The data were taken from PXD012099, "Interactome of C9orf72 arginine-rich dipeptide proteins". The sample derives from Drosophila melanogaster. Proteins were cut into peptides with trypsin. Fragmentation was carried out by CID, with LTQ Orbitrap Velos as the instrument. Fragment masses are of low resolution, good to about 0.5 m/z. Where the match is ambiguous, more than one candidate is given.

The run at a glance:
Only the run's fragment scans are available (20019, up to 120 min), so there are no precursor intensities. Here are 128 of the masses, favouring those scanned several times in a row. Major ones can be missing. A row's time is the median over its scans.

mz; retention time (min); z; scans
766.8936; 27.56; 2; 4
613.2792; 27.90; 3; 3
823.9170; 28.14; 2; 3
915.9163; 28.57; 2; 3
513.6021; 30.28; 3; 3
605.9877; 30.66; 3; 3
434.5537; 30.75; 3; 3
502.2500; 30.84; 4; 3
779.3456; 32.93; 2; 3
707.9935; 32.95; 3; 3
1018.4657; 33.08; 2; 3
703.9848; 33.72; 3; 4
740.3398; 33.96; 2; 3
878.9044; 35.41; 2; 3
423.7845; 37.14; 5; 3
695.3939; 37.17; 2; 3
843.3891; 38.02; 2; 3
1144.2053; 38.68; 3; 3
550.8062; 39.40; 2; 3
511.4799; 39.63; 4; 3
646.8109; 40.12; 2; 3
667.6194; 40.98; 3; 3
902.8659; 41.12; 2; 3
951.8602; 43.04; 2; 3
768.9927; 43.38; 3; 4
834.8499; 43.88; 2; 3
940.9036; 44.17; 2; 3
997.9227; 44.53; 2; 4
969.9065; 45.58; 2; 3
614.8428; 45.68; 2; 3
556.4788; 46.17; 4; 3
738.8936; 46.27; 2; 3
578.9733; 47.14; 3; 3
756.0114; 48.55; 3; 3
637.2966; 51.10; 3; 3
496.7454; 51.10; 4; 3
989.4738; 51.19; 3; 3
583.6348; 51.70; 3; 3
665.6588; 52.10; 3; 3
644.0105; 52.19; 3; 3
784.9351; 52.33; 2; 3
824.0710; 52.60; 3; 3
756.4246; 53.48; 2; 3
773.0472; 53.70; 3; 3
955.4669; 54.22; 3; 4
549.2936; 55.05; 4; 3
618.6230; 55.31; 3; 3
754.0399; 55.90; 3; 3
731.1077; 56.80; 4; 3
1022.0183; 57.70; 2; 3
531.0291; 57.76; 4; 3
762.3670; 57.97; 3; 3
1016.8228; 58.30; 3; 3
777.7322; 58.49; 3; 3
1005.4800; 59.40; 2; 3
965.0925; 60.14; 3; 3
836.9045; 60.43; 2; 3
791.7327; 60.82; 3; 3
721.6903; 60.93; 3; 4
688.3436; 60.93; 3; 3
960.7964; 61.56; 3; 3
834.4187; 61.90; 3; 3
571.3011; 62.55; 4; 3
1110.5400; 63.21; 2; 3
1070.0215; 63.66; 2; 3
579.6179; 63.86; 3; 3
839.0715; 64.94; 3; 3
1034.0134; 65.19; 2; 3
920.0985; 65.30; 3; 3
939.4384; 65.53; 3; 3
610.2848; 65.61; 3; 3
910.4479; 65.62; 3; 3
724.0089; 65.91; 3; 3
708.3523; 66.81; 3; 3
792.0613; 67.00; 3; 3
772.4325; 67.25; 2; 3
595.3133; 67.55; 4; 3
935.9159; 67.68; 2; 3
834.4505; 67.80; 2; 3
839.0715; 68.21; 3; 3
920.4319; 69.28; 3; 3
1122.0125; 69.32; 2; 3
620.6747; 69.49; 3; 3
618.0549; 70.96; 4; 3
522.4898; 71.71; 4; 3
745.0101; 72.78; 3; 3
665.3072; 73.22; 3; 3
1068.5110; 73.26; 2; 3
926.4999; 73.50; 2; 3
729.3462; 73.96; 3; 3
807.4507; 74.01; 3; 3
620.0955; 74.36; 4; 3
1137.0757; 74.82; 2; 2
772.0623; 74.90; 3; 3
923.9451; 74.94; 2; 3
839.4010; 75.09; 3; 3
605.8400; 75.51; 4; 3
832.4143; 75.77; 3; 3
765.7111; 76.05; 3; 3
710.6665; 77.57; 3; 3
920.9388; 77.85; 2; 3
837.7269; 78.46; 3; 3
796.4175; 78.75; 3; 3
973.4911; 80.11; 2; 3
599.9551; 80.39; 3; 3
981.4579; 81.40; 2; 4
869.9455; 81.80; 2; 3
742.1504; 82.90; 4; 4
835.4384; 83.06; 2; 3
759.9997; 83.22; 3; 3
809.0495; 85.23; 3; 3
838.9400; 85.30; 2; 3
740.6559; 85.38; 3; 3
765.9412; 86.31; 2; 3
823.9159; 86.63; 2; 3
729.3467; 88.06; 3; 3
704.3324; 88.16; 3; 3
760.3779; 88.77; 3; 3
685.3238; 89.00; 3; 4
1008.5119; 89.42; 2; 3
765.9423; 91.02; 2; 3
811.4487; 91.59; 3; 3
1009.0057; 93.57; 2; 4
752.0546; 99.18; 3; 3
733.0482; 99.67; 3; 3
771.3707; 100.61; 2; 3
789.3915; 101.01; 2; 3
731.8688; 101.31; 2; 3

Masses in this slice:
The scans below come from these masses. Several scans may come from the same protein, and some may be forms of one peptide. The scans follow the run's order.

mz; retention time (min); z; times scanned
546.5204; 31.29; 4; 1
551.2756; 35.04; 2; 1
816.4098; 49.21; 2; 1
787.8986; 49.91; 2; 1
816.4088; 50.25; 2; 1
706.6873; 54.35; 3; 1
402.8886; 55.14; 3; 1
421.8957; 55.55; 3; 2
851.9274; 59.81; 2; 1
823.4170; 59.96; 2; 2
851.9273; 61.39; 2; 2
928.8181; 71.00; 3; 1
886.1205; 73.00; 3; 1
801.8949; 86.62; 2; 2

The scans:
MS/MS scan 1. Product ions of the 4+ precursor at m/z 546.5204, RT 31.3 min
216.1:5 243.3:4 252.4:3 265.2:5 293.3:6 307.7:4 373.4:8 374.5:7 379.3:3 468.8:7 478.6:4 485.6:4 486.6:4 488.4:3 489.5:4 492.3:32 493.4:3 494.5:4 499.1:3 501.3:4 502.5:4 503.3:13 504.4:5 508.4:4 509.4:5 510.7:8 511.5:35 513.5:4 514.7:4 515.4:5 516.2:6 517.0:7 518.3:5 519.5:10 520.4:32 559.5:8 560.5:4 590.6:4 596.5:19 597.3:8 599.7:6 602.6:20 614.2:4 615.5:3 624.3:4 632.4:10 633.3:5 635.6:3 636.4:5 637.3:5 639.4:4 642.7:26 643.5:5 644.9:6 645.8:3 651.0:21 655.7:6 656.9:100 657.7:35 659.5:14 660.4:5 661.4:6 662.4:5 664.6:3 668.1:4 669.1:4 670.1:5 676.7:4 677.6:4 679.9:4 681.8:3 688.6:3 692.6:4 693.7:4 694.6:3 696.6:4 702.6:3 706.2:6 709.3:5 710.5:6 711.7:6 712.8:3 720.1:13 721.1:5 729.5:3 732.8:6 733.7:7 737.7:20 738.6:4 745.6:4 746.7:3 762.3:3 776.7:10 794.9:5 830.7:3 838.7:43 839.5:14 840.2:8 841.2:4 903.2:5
What it could be:
1. SKYESDGVARSEELEEAKR 99%
Protein: Myosin heavy chain, muscle (Mhc, P05661)
Ion assignments:
ion	m/z
y17³⁺	656.9
y15²⁺	838.7
y13³⁺	492.3
y13²⁺	737.7
y16³⁺	602.6
y11²⁺	659.5
b13²⁺	720.1
y4	503.3
b14²⁺	776.7
y5	632.4
y15³⁺	559.5
b2	216.1
y5 13C	633.3
y4 13C	504.4

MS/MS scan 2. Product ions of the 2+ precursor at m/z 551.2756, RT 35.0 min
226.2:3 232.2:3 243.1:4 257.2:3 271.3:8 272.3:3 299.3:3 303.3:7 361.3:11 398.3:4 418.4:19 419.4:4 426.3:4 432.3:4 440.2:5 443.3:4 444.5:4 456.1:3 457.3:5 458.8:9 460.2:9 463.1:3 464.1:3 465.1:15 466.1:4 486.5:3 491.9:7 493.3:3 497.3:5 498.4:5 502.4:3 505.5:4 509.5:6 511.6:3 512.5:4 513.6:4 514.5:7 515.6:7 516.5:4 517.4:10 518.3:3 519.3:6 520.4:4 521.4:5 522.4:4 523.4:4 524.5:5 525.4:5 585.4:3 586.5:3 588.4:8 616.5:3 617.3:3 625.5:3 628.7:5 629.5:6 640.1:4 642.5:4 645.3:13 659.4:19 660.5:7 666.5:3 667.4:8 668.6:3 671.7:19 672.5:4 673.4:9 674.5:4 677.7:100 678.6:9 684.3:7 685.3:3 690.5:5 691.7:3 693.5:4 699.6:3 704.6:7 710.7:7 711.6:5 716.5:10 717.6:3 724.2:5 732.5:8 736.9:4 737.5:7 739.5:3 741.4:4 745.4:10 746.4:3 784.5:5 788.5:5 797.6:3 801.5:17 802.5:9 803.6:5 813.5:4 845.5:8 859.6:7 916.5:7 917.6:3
What it could be: unassigned

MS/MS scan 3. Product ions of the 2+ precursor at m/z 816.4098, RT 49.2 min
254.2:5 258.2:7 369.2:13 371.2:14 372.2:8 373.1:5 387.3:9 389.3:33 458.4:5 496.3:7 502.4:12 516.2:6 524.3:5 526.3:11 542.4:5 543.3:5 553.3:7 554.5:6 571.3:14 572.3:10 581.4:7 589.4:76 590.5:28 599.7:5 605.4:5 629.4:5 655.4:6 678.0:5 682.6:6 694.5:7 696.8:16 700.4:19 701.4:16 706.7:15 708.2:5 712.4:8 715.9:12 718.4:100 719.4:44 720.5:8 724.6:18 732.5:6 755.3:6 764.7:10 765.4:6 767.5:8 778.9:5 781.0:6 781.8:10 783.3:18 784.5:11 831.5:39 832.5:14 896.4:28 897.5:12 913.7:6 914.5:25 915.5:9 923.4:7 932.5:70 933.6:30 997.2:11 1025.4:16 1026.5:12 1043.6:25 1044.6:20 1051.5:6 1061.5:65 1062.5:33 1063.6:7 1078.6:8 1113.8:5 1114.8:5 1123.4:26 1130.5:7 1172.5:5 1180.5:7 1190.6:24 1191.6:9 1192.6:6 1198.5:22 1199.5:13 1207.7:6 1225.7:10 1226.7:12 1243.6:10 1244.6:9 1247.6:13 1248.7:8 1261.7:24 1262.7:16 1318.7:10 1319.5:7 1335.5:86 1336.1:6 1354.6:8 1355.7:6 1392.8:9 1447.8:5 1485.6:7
What it could be:
1. LAE(cam)AEETIESLNQK 65%
2. (cam)-LAEAEETIESLNQK 5%
Protein: Myosin heavy chain, muscle (Mhc, P05661), if the peptide is right
Ion assignments, assuming the first:
ion	m/z
y6	718.4
y5	589.4
y8	932.5
y9	1061.5
y6 13C	719.4
y7	831.5
y3	389.3
y9 13C	1062.5
y8 13C	933.6
y5 13C	590.5
b8-H2O	896.4
b9 or y9-H2O	1043.6
b8	914.5
y11	1261.7
y10	1190.6
b6 or y6-H2O	700.4
y12²⁺	724.6
b7-H2O	783.3
y11 13C	1262.7
y7 13C	832.5
b3	371.2
b5	571.3
b8-H2O 13C	897.5
y4	502.4
b7-H2O 13C	784.5
b11	1243.6
b11-H2O	1225.7
y10 13C	1191.6
y2-NH3	258.2
b5-H2O	553.3
b13	1485.6
b10	1130.5
a5	543.3
y10-H2O	1172.5
y12	1447.8

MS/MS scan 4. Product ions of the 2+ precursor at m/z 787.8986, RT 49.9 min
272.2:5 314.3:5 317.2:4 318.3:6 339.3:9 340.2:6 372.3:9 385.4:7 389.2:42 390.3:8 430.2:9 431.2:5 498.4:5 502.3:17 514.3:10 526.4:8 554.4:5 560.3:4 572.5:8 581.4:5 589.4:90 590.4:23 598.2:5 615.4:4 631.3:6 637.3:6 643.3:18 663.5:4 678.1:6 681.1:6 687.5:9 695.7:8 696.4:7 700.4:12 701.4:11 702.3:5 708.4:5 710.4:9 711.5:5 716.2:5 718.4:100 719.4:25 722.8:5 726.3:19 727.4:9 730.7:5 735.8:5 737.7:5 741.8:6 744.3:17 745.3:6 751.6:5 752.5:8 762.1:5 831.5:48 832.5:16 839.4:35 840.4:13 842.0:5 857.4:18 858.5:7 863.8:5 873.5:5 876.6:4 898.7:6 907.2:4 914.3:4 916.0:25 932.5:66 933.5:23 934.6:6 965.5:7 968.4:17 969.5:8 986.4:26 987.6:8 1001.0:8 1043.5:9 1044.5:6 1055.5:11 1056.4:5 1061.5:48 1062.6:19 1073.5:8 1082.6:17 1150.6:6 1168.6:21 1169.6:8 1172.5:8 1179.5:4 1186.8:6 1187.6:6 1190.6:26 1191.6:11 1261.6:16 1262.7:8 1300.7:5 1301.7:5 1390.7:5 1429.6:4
What it could be:
1. LAEAEETIESLNQK 99%
Protein: Myosin heavy chain, muscle (Mhc, P05661)
Ion assignments:
ion	m/z
y6	718.4
y5	589.4
y8	932.5
y9	1061.5
y7	831.5
y3	389.2
b8-H2O	839.4
y10	1190.6
b9	986.4
y6 13C	719.4
y5 13C	590.4
y8 13C	933.5
b11-H2O	1168.6
b7-H2O	726.3
y9 13C	1062.6
b6	643.3
b8	857.4
y4	502.3
b9-H2O	968.4
b7	744.3
y11	1261.6
y7 13C	832.5
b8-H2O 13C	840.4
y6-H2O	700.4
y10 13C	1191.6
b10-H2O	1055.5
b5	514.3
y9-H2O	1043.5
b7-H2O 13C	727.4
y3-NH3	372.3
b9 13C	987.6
b10	1073.5
b11-H2O 13C	1169.6
y11 13C	1262.7
y3 13C	390.3
b9-H2O 13C	969.5
b8 13C	858.5
b7 13C	745.3
b12 13C	1301.7
b12	1300.7
y12	1390.7
b10-H2O 13C	1056.4

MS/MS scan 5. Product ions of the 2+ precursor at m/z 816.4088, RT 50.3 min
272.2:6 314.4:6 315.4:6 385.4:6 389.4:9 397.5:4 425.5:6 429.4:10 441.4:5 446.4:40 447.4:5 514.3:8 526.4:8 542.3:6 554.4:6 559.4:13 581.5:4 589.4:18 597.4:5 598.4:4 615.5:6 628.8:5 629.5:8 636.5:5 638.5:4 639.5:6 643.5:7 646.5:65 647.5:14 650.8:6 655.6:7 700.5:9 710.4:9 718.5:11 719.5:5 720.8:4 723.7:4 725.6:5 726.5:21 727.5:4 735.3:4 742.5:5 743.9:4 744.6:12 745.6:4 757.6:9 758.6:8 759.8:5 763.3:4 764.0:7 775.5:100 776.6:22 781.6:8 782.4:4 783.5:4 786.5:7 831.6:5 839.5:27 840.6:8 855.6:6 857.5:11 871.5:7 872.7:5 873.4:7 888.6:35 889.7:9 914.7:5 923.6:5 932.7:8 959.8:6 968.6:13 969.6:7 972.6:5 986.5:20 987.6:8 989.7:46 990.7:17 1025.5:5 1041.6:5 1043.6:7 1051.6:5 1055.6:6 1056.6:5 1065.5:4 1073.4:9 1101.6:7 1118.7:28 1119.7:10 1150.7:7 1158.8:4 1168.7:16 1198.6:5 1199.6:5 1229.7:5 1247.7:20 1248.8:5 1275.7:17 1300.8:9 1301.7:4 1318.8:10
What it could be:
1. LAEAEETIESLNQK(cam) 35%
Protein: Myosin heavy chain, muscle (Mhc, P05661), if the peptide is right
Ion assignments:
ion	m/z
y6	775.5
y5	646.5
y8	989.7
y3	446.4
y7	888.6
y9	1118.7
b8-H2O	839.5
y6 13C	776.6
b7-H2O	726.5
b9	986.5
y10	1247.7
y8 13C	990.7
b11-H2O	1168.7
y5 13C	647.5
b9-H2O	968.6
y4	559.4
b7	744.6
b8	857.5
y11	1318.8
y9 13C	1119.7
b12	1300.8
y7 13C	889.7
y6-H2O	757.6
y5-NH3	629.5
b5	514.3
b8-H2O 13C	840.6
b9 13C	987.6
y9-NH3	1101.6
b9-H2O 13C	969.6
y7-NH3	871.5
b6	643.5
b4	385.4
b10-H2O	1055.6
y10 13C	1248.8
y8-NH3	972.6
y3 13C	447.4
y10-H2O	1229.7
b7-H2O 13C	727.5
b7 13C	745.6

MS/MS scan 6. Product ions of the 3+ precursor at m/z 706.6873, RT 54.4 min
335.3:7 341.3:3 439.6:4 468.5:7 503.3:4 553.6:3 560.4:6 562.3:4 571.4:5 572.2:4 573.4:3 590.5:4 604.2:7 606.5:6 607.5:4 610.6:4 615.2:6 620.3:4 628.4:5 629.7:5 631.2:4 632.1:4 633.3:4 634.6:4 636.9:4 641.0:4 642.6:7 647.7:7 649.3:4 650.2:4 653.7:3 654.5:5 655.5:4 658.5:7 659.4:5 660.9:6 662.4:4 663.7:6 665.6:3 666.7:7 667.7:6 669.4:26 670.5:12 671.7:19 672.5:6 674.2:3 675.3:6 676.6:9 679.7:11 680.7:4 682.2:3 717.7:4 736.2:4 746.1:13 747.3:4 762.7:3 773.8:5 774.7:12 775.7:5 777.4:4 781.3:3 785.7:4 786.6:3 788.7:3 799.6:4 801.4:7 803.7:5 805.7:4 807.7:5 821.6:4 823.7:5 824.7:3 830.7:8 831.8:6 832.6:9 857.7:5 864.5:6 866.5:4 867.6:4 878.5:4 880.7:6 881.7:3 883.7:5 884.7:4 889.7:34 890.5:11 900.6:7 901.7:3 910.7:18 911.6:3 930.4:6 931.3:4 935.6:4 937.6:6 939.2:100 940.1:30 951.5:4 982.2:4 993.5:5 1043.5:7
What it could be:
1. LKVDDLAAELDASQKE(cam)C(cam)R 55%
2. LKVDD(cam)LAAELDASQKEC(cam)R 5%
Protein: Myosin heavy chain, muscle (Mhc, P05661), if the peptide is right
Ion assignments, assuming the first:
ion	m/z
y16²⁺	939.2
y15²⁺	889.7
y17³⁺	669.4
b13²⁺	671.7
y13²⁺	774.7
b5	571.4
y4	649.3
y5	777.4
b3	341.3

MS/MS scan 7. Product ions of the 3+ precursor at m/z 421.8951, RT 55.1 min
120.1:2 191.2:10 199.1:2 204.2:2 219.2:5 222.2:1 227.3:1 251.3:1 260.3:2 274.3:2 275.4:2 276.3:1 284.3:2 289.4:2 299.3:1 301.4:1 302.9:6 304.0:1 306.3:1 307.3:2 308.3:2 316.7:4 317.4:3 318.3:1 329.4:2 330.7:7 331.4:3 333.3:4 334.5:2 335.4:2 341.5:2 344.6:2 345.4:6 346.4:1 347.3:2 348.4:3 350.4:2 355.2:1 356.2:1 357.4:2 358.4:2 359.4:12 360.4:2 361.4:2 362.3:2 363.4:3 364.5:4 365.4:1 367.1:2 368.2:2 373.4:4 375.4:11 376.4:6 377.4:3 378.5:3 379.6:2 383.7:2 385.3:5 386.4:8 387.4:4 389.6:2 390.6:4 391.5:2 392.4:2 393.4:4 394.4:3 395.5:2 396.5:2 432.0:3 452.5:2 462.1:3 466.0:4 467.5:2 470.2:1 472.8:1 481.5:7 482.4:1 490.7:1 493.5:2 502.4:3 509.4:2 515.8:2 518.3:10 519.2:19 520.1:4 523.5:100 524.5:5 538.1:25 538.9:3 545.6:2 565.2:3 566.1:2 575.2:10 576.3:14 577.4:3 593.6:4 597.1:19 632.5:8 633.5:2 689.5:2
What it could be: no reliable match

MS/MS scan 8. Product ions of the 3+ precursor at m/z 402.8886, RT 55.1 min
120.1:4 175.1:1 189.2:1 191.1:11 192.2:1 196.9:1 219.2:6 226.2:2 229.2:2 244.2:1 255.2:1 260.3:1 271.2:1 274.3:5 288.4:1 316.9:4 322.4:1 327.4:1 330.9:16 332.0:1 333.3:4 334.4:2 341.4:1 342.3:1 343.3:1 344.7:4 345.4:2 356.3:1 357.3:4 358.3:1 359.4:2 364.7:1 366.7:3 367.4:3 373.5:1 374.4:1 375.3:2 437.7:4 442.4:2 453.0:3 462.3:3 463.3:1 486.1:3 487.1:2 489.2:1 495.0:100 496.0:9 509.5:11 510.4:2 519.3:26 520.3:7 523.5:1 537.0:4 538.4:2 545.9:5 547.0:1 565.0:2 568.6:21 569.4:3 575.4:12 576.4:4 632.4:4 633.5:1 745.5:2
What it could be:
1. AFDKIIGEWK 99%
Protein: Myosin heavy chain, muscle (Mhc, P05661)
Ion assignments:
ion	m/z
y8²⁺	495.0
y4	519.3
y9²⁺	568.6
b5	575.4
a2	191.1
y4 13C	520.3
b2	219.2
y5²⁺	316.9
y2	333.3
y5	632.4
imm(F)	120.1
b5 13C	576.4
y5 13C	633.5

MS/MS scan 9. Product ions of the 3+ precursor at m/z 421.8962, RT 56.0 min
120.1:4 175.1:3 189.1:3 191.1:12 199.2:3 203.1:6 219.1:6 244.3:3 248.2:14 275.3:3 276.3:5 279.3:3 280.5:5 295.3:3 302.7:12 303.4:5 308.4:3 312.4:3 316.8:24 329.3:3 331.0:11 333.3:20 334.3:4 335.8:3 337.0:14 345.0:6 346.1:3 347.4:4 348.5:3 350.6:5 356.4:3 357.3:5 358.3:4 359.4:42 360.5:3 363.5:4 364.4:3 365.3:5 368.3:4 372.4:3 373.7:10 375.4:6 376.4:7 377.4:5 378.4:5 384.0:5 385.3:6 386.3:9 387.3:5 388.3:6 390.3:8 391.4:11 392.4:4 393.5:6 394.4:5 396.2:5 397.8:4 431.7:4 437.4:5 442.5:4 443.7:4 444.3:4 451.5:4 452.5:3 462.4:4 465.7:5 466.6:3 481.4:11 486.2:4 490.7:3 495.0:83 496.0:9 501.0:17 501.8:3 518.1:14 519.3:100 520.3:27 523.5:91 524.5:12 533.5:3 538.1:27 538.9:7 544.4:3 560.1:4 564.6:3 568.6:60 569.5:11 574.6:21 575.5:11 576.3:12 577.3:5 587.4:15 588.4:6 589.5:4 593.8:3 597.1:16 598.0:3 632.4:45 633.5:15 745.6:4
What it could be:
1. AFD(cam)KIIGEWK 25%
2. AFDKIIGE(cam)WK 10%
3. AFDK(cam)IIGEWK 5%
4. (cam)-AFDKIIGEWK 5%
Protein: Myosin heavy chain, muscle (Mhc, P05661), if the peptide is right
Ion assignments, assuming the first:
ion	m/z
y4 or b4	519.3
y8²⁺	523.5
y5 or b5	632.4
y5²⁺ or b5²⁺	316.8
y2	333.3
y9²⁺	597.1
a2	191.1
b3	391.4
y6²⁺ or b6²⁺	373.7
b2	219.1
b3 13C	392.4
imm(F)	120.1
y3-H2O	444.3

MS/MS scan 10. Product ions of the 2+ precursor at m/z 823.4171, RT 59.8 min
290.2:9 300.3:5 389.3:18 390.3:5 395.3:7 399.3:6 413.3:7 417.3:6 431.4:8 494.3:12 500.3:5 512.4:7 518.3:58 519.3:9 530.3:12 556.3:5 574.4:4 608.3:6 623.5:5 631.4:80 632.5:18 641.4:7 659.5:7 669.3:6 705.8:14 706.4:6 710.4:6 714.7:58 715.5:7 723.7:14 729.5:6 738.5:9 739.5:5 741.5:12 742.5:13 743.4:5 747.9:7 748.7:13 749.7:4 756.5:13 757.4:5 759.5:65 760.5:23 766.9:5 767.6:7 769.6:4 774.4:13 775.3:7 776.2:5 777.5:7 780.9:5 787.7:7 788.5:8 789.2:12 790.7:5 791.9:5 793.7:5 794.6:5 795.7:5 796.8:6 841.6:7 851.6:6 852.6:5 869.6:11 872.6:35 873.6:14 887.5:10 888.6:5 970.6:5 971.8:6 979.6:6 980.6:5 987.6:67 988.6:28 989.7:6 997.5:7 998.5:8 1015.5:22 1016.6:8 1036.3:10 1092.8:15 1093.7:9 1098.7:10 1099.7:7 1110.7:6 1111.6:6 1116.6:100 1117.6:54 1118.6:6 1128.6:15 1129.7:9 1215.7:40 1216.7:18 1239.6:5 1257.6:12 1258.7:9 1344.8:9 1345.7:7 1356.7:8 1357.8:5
What it could be:
1. LSTEVEDLQLEVDR 99%
Protein: Myosin heavy chain, muscle (Mhc, P05661)
Ion assignments:
ion	m/z
y9	1116.6
y5	631.4
y8	987.6
y6	759.5
y4	518.3
y12-H2O²⁺	714.7
y9 13C	1117.6
y10	1215.7
y7	872.6
y8 13C	988.6
y6 13C	760.5
b9	1015.5
y10 13C	1216.7
y3	389.3
y5 13C	632.5
b10	1128.6
y7 13C	873.6
y12²⁺	723.7
b7	774.4
y6-NH3	742.5
b11	1257.6
y6-H2O	741.5
y8²⁺	494.3
b5	530.3
b8-H2O	869.6
y9-H2O	1098.7
b8	887.5
y2	290.2
y4 13C	519.3
b10 13C	1129.7
b11 13C	1258.7
y11	1344.8
b12	1356.7
b9-NH3	998.5
b9 13C	1016.6
b4	431.4
b5-H2O	512.4
b9-H2O	997.5
y11 13C	1345.7
b4-H2O	413.3
b6	659.5
y9-H2O 13C	1099.7
b7 13C	775.3
b6-H2O	641.4
b10-NH3	1111.6
b10-H2O	1110.7
y3 13C	390.3
y4-H2O	500.3
y8-NH3	970.6
y6-NH3 13C	743.4
b8 13C	888.6
b11-H2O	1239.6
y13²⁺	766.9
b12 13C	1357.8

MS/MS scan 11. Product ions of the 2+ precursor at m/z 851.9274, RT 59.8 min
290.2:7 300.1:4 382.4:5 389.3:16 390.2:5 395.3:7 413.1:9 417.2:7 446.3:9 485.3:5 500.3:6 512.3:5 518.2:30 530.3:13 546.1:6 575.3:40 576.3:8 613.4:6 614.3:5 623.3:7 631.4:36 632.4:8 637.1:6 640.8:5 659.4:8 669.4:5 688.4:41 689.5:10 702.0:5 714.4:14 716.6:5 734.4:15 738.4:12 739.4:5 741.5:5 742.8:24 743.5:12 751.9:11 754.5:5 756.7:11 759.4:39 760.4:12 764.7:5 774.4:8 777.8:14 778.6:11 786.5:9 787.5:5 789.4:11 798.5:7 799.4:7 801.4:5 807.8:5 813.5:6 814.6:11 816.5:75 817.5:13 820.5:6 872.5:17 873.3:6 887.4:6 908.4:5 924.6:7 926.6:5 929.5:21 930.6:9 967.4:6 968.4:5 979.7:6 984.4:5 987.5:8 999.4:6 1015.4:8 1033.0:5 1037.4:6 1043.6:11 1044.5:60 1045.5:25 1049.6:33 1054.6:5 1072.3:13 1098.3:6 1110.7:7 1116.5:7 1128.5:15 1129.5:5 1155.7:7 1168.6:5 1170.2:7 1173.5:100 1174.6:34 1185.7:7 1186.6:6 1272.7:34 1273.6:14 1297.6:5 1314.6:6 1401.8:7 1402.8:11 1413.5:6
What it could be:
1. LSTEVED(cam)LQLEVDR 50%
2. LSTEVEDLQLE(cam)VDR 10%
Protein: Myosin heavy chain, muscle (Mhc, P05661), if the peptide is right
Ion assignments, assuming the first:
ion	m/z
y9	1173.5
y8	1044.5
y6	759.4
y5	631.4
y9 13C	1174.6
y10	1272.7
y4	518.2
y8 13C	1045.5
y7	872.5
y3	389.3
y10 13C	1273.6
b5	530.3
y6 13C	760.4
y12²⁺	751.9
y13-H2O²⁺	786.5
b4-H2O	413.1
y5 13C	632.4
b6	659.4
b10	1185.7
y2	290.2
y11	1401.8
y7 13C	873.3
y5-H2O	613.4
y4-H2O	500.3
b10 13C	1186.6
b11	1314.6
b10-NH3	1168.6
b9-H2O	1054.6
y3 13C	390.2
b11-NH3	1297.6
b5-H2O	512.3

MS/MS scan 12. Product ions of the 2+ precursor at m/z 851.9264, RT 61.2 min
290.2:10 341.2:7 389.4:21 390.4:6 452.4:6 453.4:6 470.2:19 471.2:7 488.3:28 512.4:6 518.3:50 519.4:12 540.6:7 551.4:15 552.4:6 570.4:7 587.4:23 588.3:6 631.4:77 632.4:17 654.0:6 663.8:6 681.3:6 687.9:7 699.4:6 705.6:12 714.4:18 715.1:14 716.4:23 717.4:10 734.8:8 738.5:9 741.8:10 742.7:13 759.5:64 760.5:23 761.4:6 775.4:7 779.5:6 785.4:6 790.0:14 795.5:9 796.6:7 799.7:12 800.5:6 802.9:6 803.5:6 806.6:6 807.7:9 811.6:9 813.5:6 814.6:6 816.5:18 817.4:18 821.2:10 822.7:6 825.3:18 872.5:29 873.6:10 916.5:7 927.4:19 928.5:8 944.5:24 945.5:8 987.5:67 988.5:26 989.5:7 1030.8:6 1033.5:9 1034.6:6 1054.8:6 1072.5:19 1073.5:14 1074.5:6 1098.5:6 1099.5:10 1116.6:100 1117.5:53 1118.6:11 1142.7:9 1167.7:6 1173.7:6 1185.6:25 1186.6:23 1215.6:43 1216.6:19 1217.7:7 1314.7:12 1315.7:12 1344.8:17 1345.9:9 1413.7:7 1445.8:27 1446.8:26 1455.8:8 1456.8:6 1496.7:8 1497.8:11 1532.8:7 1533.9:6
Against scan 10, this peptide measures about 57.02 Da heavier. Recurring here: scan 10's y4, y5, y6, y7, y8, y9, y10 and y11. Shifted by that mass: scan 10's b4 to 488.3, b5 to 587.4, b6 to 716.4, b8 to 944.5, b9 to 1072.5.
What it could be:
1. (cam)-LSTEVEDLQLEVDR 65%
Protein: Myosin heavy chain, muscle (Mhc, P05661), if the peptide is right
Ion assignments:
ion	m/z
y9	1116.6
y5	631.4
y8	987.5
y6	759.5
y9 13C	1117.5
y4	518.3
y10	1215.6
y7	872.5
b4	488.3
y12	1445.8
y12 13C	1446.8
y8 13C	988.5
b10	1185.6
b8	944.5
b6	716.4
y6 13C	760.5
b10 13C	1186.6
b5	587.4
y3	389.4
b9	1072.5
b4-H2O	470.2
y10 13C	1216.6
y5 13C	632.4
y11	1344.8
b9 13C	1073.5
b11	1314.7
b11 13C	1315.7
y4 13C	519.4
b6 13C	717.4
y7 13C	873.6
y2	290.2
y9-NH3	1099.5
y11 13C	1345.9
b8 13C	945.5
b12	1413.7
y13	1532.8
a8	916.5
b3-H2O	341.2
b6-NH3	699.4
y9-H2O	1098.5
y3 13C	390.4
b5 13C	588.3
a7	803.5
y13 13C	1533.9
b10-H2O	1167.7
b7-H2O	813.5

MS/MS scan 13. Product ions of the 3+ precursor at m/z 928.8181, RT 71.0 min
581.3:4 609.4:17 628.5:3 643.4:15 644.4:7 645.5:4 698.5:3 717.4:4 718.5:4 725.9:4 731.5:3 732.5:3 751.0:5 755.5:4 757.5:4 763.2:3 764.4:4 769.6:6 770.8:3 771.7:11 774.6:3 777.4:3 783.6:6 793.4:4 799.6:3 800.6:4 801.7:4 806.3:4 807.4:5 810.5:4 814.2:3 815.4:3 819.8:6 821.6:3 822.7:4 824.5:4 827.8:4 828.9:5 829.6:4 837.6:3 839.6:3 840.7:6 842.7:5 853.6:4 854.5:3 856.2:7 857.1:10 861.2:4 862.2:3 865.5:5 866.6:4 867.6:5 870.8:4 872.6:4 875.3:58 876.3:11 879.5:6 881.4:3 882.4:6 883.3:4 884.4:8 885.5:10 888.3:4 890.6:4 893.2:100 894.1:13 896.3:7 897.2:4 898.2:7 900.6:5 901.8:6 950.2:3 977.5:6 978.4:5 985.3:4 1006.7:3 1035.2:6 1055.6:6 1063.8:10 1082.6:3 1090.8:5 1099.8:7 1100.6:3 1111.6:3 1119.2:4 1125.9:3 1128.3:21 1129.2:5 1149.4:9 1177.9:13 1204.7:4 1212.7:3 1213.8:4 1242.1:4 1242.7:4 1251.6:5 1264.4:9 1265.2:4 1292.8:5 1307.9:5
What it could be:
1. LSTEVE(cam)DLQLEVDRANAIANAAEKK 15%
2. LSTEVEDLQLEVD(cam)RANAIANAAEKK 5%
3. LSTEVED(cam)LQLEVDRANAIANAAEKK 5%
Protein: Myosin heavy chain, muscle (Mhc, P05661), if the peptide is right
Ion assignments, assuming the first:
ion	m/z
y20²⁺	1128.3
y6-NH3	643.4
y21²⁺	1177.9
y16²⁺	857.1
y6-NH3 13C	644.4
y7	731.5

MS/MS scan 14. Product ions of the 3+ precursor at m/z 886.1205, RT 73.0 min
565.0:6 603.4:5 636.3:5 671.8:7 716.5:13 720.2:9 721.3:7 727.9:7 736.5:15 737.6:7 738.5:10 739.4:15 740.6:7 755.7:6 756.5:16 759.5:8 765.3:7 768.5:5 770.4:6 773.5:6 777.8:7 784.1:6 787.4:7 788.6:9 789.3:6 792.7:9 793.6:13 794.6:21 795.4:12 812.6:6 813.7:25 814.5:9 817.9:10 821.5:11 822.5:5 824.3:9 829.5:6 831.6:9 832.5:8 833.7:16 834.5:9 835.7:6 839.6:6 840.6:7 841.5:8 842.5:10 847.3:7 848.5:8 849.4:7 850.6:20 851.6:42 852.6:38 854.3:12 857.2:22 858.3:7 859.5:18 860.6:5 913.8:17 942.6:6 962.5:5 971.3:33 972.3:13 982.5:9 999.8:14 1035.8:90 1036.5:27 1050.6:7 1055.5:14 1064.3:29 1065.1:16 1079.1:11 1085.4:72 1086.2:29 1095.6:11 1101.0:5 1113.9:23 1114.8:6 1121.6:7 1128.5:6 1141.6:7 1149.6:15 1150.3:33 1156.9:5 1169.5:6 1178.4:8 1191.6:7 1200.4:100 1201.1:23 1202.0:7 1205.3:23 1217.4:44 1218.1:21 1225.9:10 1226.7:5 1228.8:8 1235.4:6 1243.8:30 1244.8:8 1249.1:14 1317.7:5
What it could be:
1. (cam)-LSTEVEDLQLEVDRANAIANAAEK 15%
2. LSTEVED(cam)LQLEVDRANAIANAAEK 15%
3. LSTE(cam)VEDLQLEVDRANAIANAAEK 15%
4. LSTEVE(cam)DLQLEVDRANAIANAAEK 5%
Protein: Myosin heavy chain, muscle (Mhc, P05661), if the peptide is right
Ion assignments, assuming the first:
ion	m/z
y22²⁺	1200.4
y19²⁺	1035.8
y20²⁺	1085.4
y18²⁺ or b17²⁺	971.3
y16²⁺	857.2
y17²⁺	913.8
y14²⁺	736.5
y21²⁺	1149.6
b9-NH3	1055.5
y7 or b6	716.5
b7	831.6
y8	787.4
y11	1128.5

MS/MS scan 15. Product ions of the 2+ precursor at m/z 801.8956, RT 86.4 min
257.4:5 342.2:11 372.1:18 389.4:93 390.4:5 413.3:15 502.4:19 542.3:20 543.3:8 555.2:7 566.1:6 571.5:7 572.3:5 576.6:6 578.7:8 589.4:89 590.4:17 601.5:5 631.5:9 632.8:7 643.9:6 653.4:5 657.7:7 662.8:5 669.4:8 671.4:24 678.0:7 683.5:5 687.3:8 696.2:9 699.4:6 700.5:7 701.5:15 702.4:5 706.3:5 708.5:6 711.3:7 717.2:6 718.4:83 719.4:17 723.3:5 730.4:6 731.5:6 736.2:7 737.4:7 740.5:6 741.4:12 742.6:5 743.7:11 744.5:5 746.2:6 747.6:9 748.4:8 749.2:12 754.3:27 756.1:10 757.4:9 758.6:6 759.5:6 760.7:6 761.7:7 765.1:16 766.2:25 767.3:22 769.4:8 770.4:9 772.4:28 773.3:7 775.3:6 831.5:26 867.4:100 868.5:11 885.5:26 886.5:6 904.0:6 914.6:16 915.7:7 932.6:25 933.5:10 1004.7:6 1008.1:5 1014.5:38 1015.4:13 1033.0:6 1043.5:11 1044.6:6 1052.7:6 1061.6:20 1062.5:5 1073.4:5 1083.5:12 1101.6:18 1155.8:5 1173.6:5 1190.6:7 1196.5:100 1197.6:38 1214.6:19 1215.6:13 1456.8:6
Compared with scan 4, this peptide measures about 27.99 Da heavier. Recurring here: that scan's y3, y4, y5, y6, y7, y8, y9 and y10. Moved by the same mass: that scan's b5 to 542.3, b6 to 671.4, b7 to 772.4, b8 to 885.5, b9 to 1014.5.
What it could be:
1. (fo)-LAEAEETIESLNQK 90%
Protein: Myosin heavy chain, muscle (Mhc, P05661)
Ion assignments:
ion	m/z
b8-H2O	867.4
y3	389.4
y5	589.4
y6	718.4
b9	1014.5
b7	772.4
y7	831.5
b8	885.5
y8	932.6
b6	671.4
b5	542.3
y9	1061.6
b11	1214.6
y4	502.4
b10	1101.6
y5 13C	590.4
y6 13C	719.4
y8-H2O	914.6
y6-NH3	701.5
b4	413.3
b11 13C	1215.6
b9 13C	1015.4
b10-H2O	1083.5
y9-H2O	1043.5
b3	342.2
b8-H2O 13C	868.5
y8 13C	933.5
y11²⁺	631.5
y12²⁺	696.2
b5 13C	543.3
b7 13C	773.3
y10	1190.6
y8-H2O 13C	915.7
b8 13C	886.5
y13²⁺	731.5
b13	1456.8
y6-NH3 13C	702.4
y10-NH3	1173.6
y3 13C	390.4
b6-H2O	653.4
y9 13C	1062.5

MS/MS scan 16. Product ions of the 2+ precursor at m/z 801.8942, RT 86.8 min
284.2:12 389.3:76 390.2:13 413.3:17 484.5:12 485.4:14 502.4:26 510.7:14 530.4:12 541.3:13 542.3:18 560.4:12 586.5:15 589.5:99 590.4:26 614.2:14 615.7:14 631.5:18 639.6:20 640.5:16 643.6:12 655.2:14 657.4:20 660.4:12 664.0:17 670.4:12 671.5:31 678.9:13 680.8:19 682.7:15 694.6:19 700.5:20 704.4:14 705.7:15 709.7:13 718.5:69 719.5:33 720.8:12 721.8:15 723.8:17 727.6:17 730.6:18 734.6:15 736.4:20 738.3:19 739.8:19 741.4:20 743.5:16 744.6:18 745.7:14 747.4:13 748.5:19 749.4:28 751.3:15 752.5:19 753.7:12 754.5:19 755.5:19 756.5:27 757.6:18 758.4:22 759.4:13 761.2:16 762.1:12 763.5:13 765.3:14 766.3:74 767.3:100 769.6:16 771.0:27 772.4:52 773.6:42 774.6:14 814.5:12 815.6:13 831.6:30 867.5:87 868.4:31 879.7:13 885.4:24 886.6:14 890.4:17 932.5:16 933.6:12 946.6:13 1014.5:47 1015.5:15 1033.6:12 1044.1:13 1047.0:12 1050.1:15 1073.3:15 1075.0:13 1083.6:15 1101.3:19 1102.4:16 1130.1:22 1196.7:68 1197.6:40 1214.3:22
What it could be: unidentified

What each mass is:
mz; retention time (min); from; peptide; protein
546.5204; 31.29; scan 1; SKYESDGVARSEELEEAKR; Mhc
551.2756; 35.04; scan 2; unlabelled; -
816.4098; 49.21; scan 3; LAE(cam)AEETIESLNQK (uncertain); Mhc, if the peptide is right
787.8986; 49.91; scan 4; LAEAEETIESLNQK; Mhc
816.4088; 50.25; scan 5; LAEAEETIESLNQK(cam) (only a guess); Mhc, if the peptide is right
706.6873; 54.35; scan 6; LKVDDLAAELDASQKE(cam)C(cam)R (uncertain); Mhc, if the peptide is right
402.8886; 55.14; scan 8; AFDKIIGEWK; Mhc
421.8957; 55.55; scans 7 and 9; AFD(cam)KIIGEWK (only a guess); Mhc, if the peptide is right
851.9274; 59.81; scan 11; LSTEVED(cam)LQLEVDR (only a guess); Mhc, if the peptide is right
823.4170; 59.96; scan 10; LSTEVEDLQLEVDR; Mhc
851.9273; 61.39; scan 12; (cam)-LSTEVEDLQLEVDR (uncertain); Mhc, if the peptide is right
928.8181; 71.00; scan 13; LSTEVE(cam)DLQLEVDRANAIANAAEKK (only a guess); Mhc, if the peptide is right
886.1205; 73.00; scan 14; (cam)-LSTEVEDLQLEVDRANAIANAAEK (only a guess); Mhc, if the peptide is right
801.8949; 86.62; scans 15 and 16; (fo)-LAEAEETIESLNQK; Mhc

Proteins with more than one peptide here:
- Scans 1, 4, 8, 10 and 15: 4 peptides of Myosin heavy chain, muscle (Mhc, P05661). These scans cover residues 1372-1390, 1396-1409, 1420-1433 and 1447-1456 of its 1962 residues. Scans 3, 5, 6, 9, 11, 12, 13 and 14 may belong here too.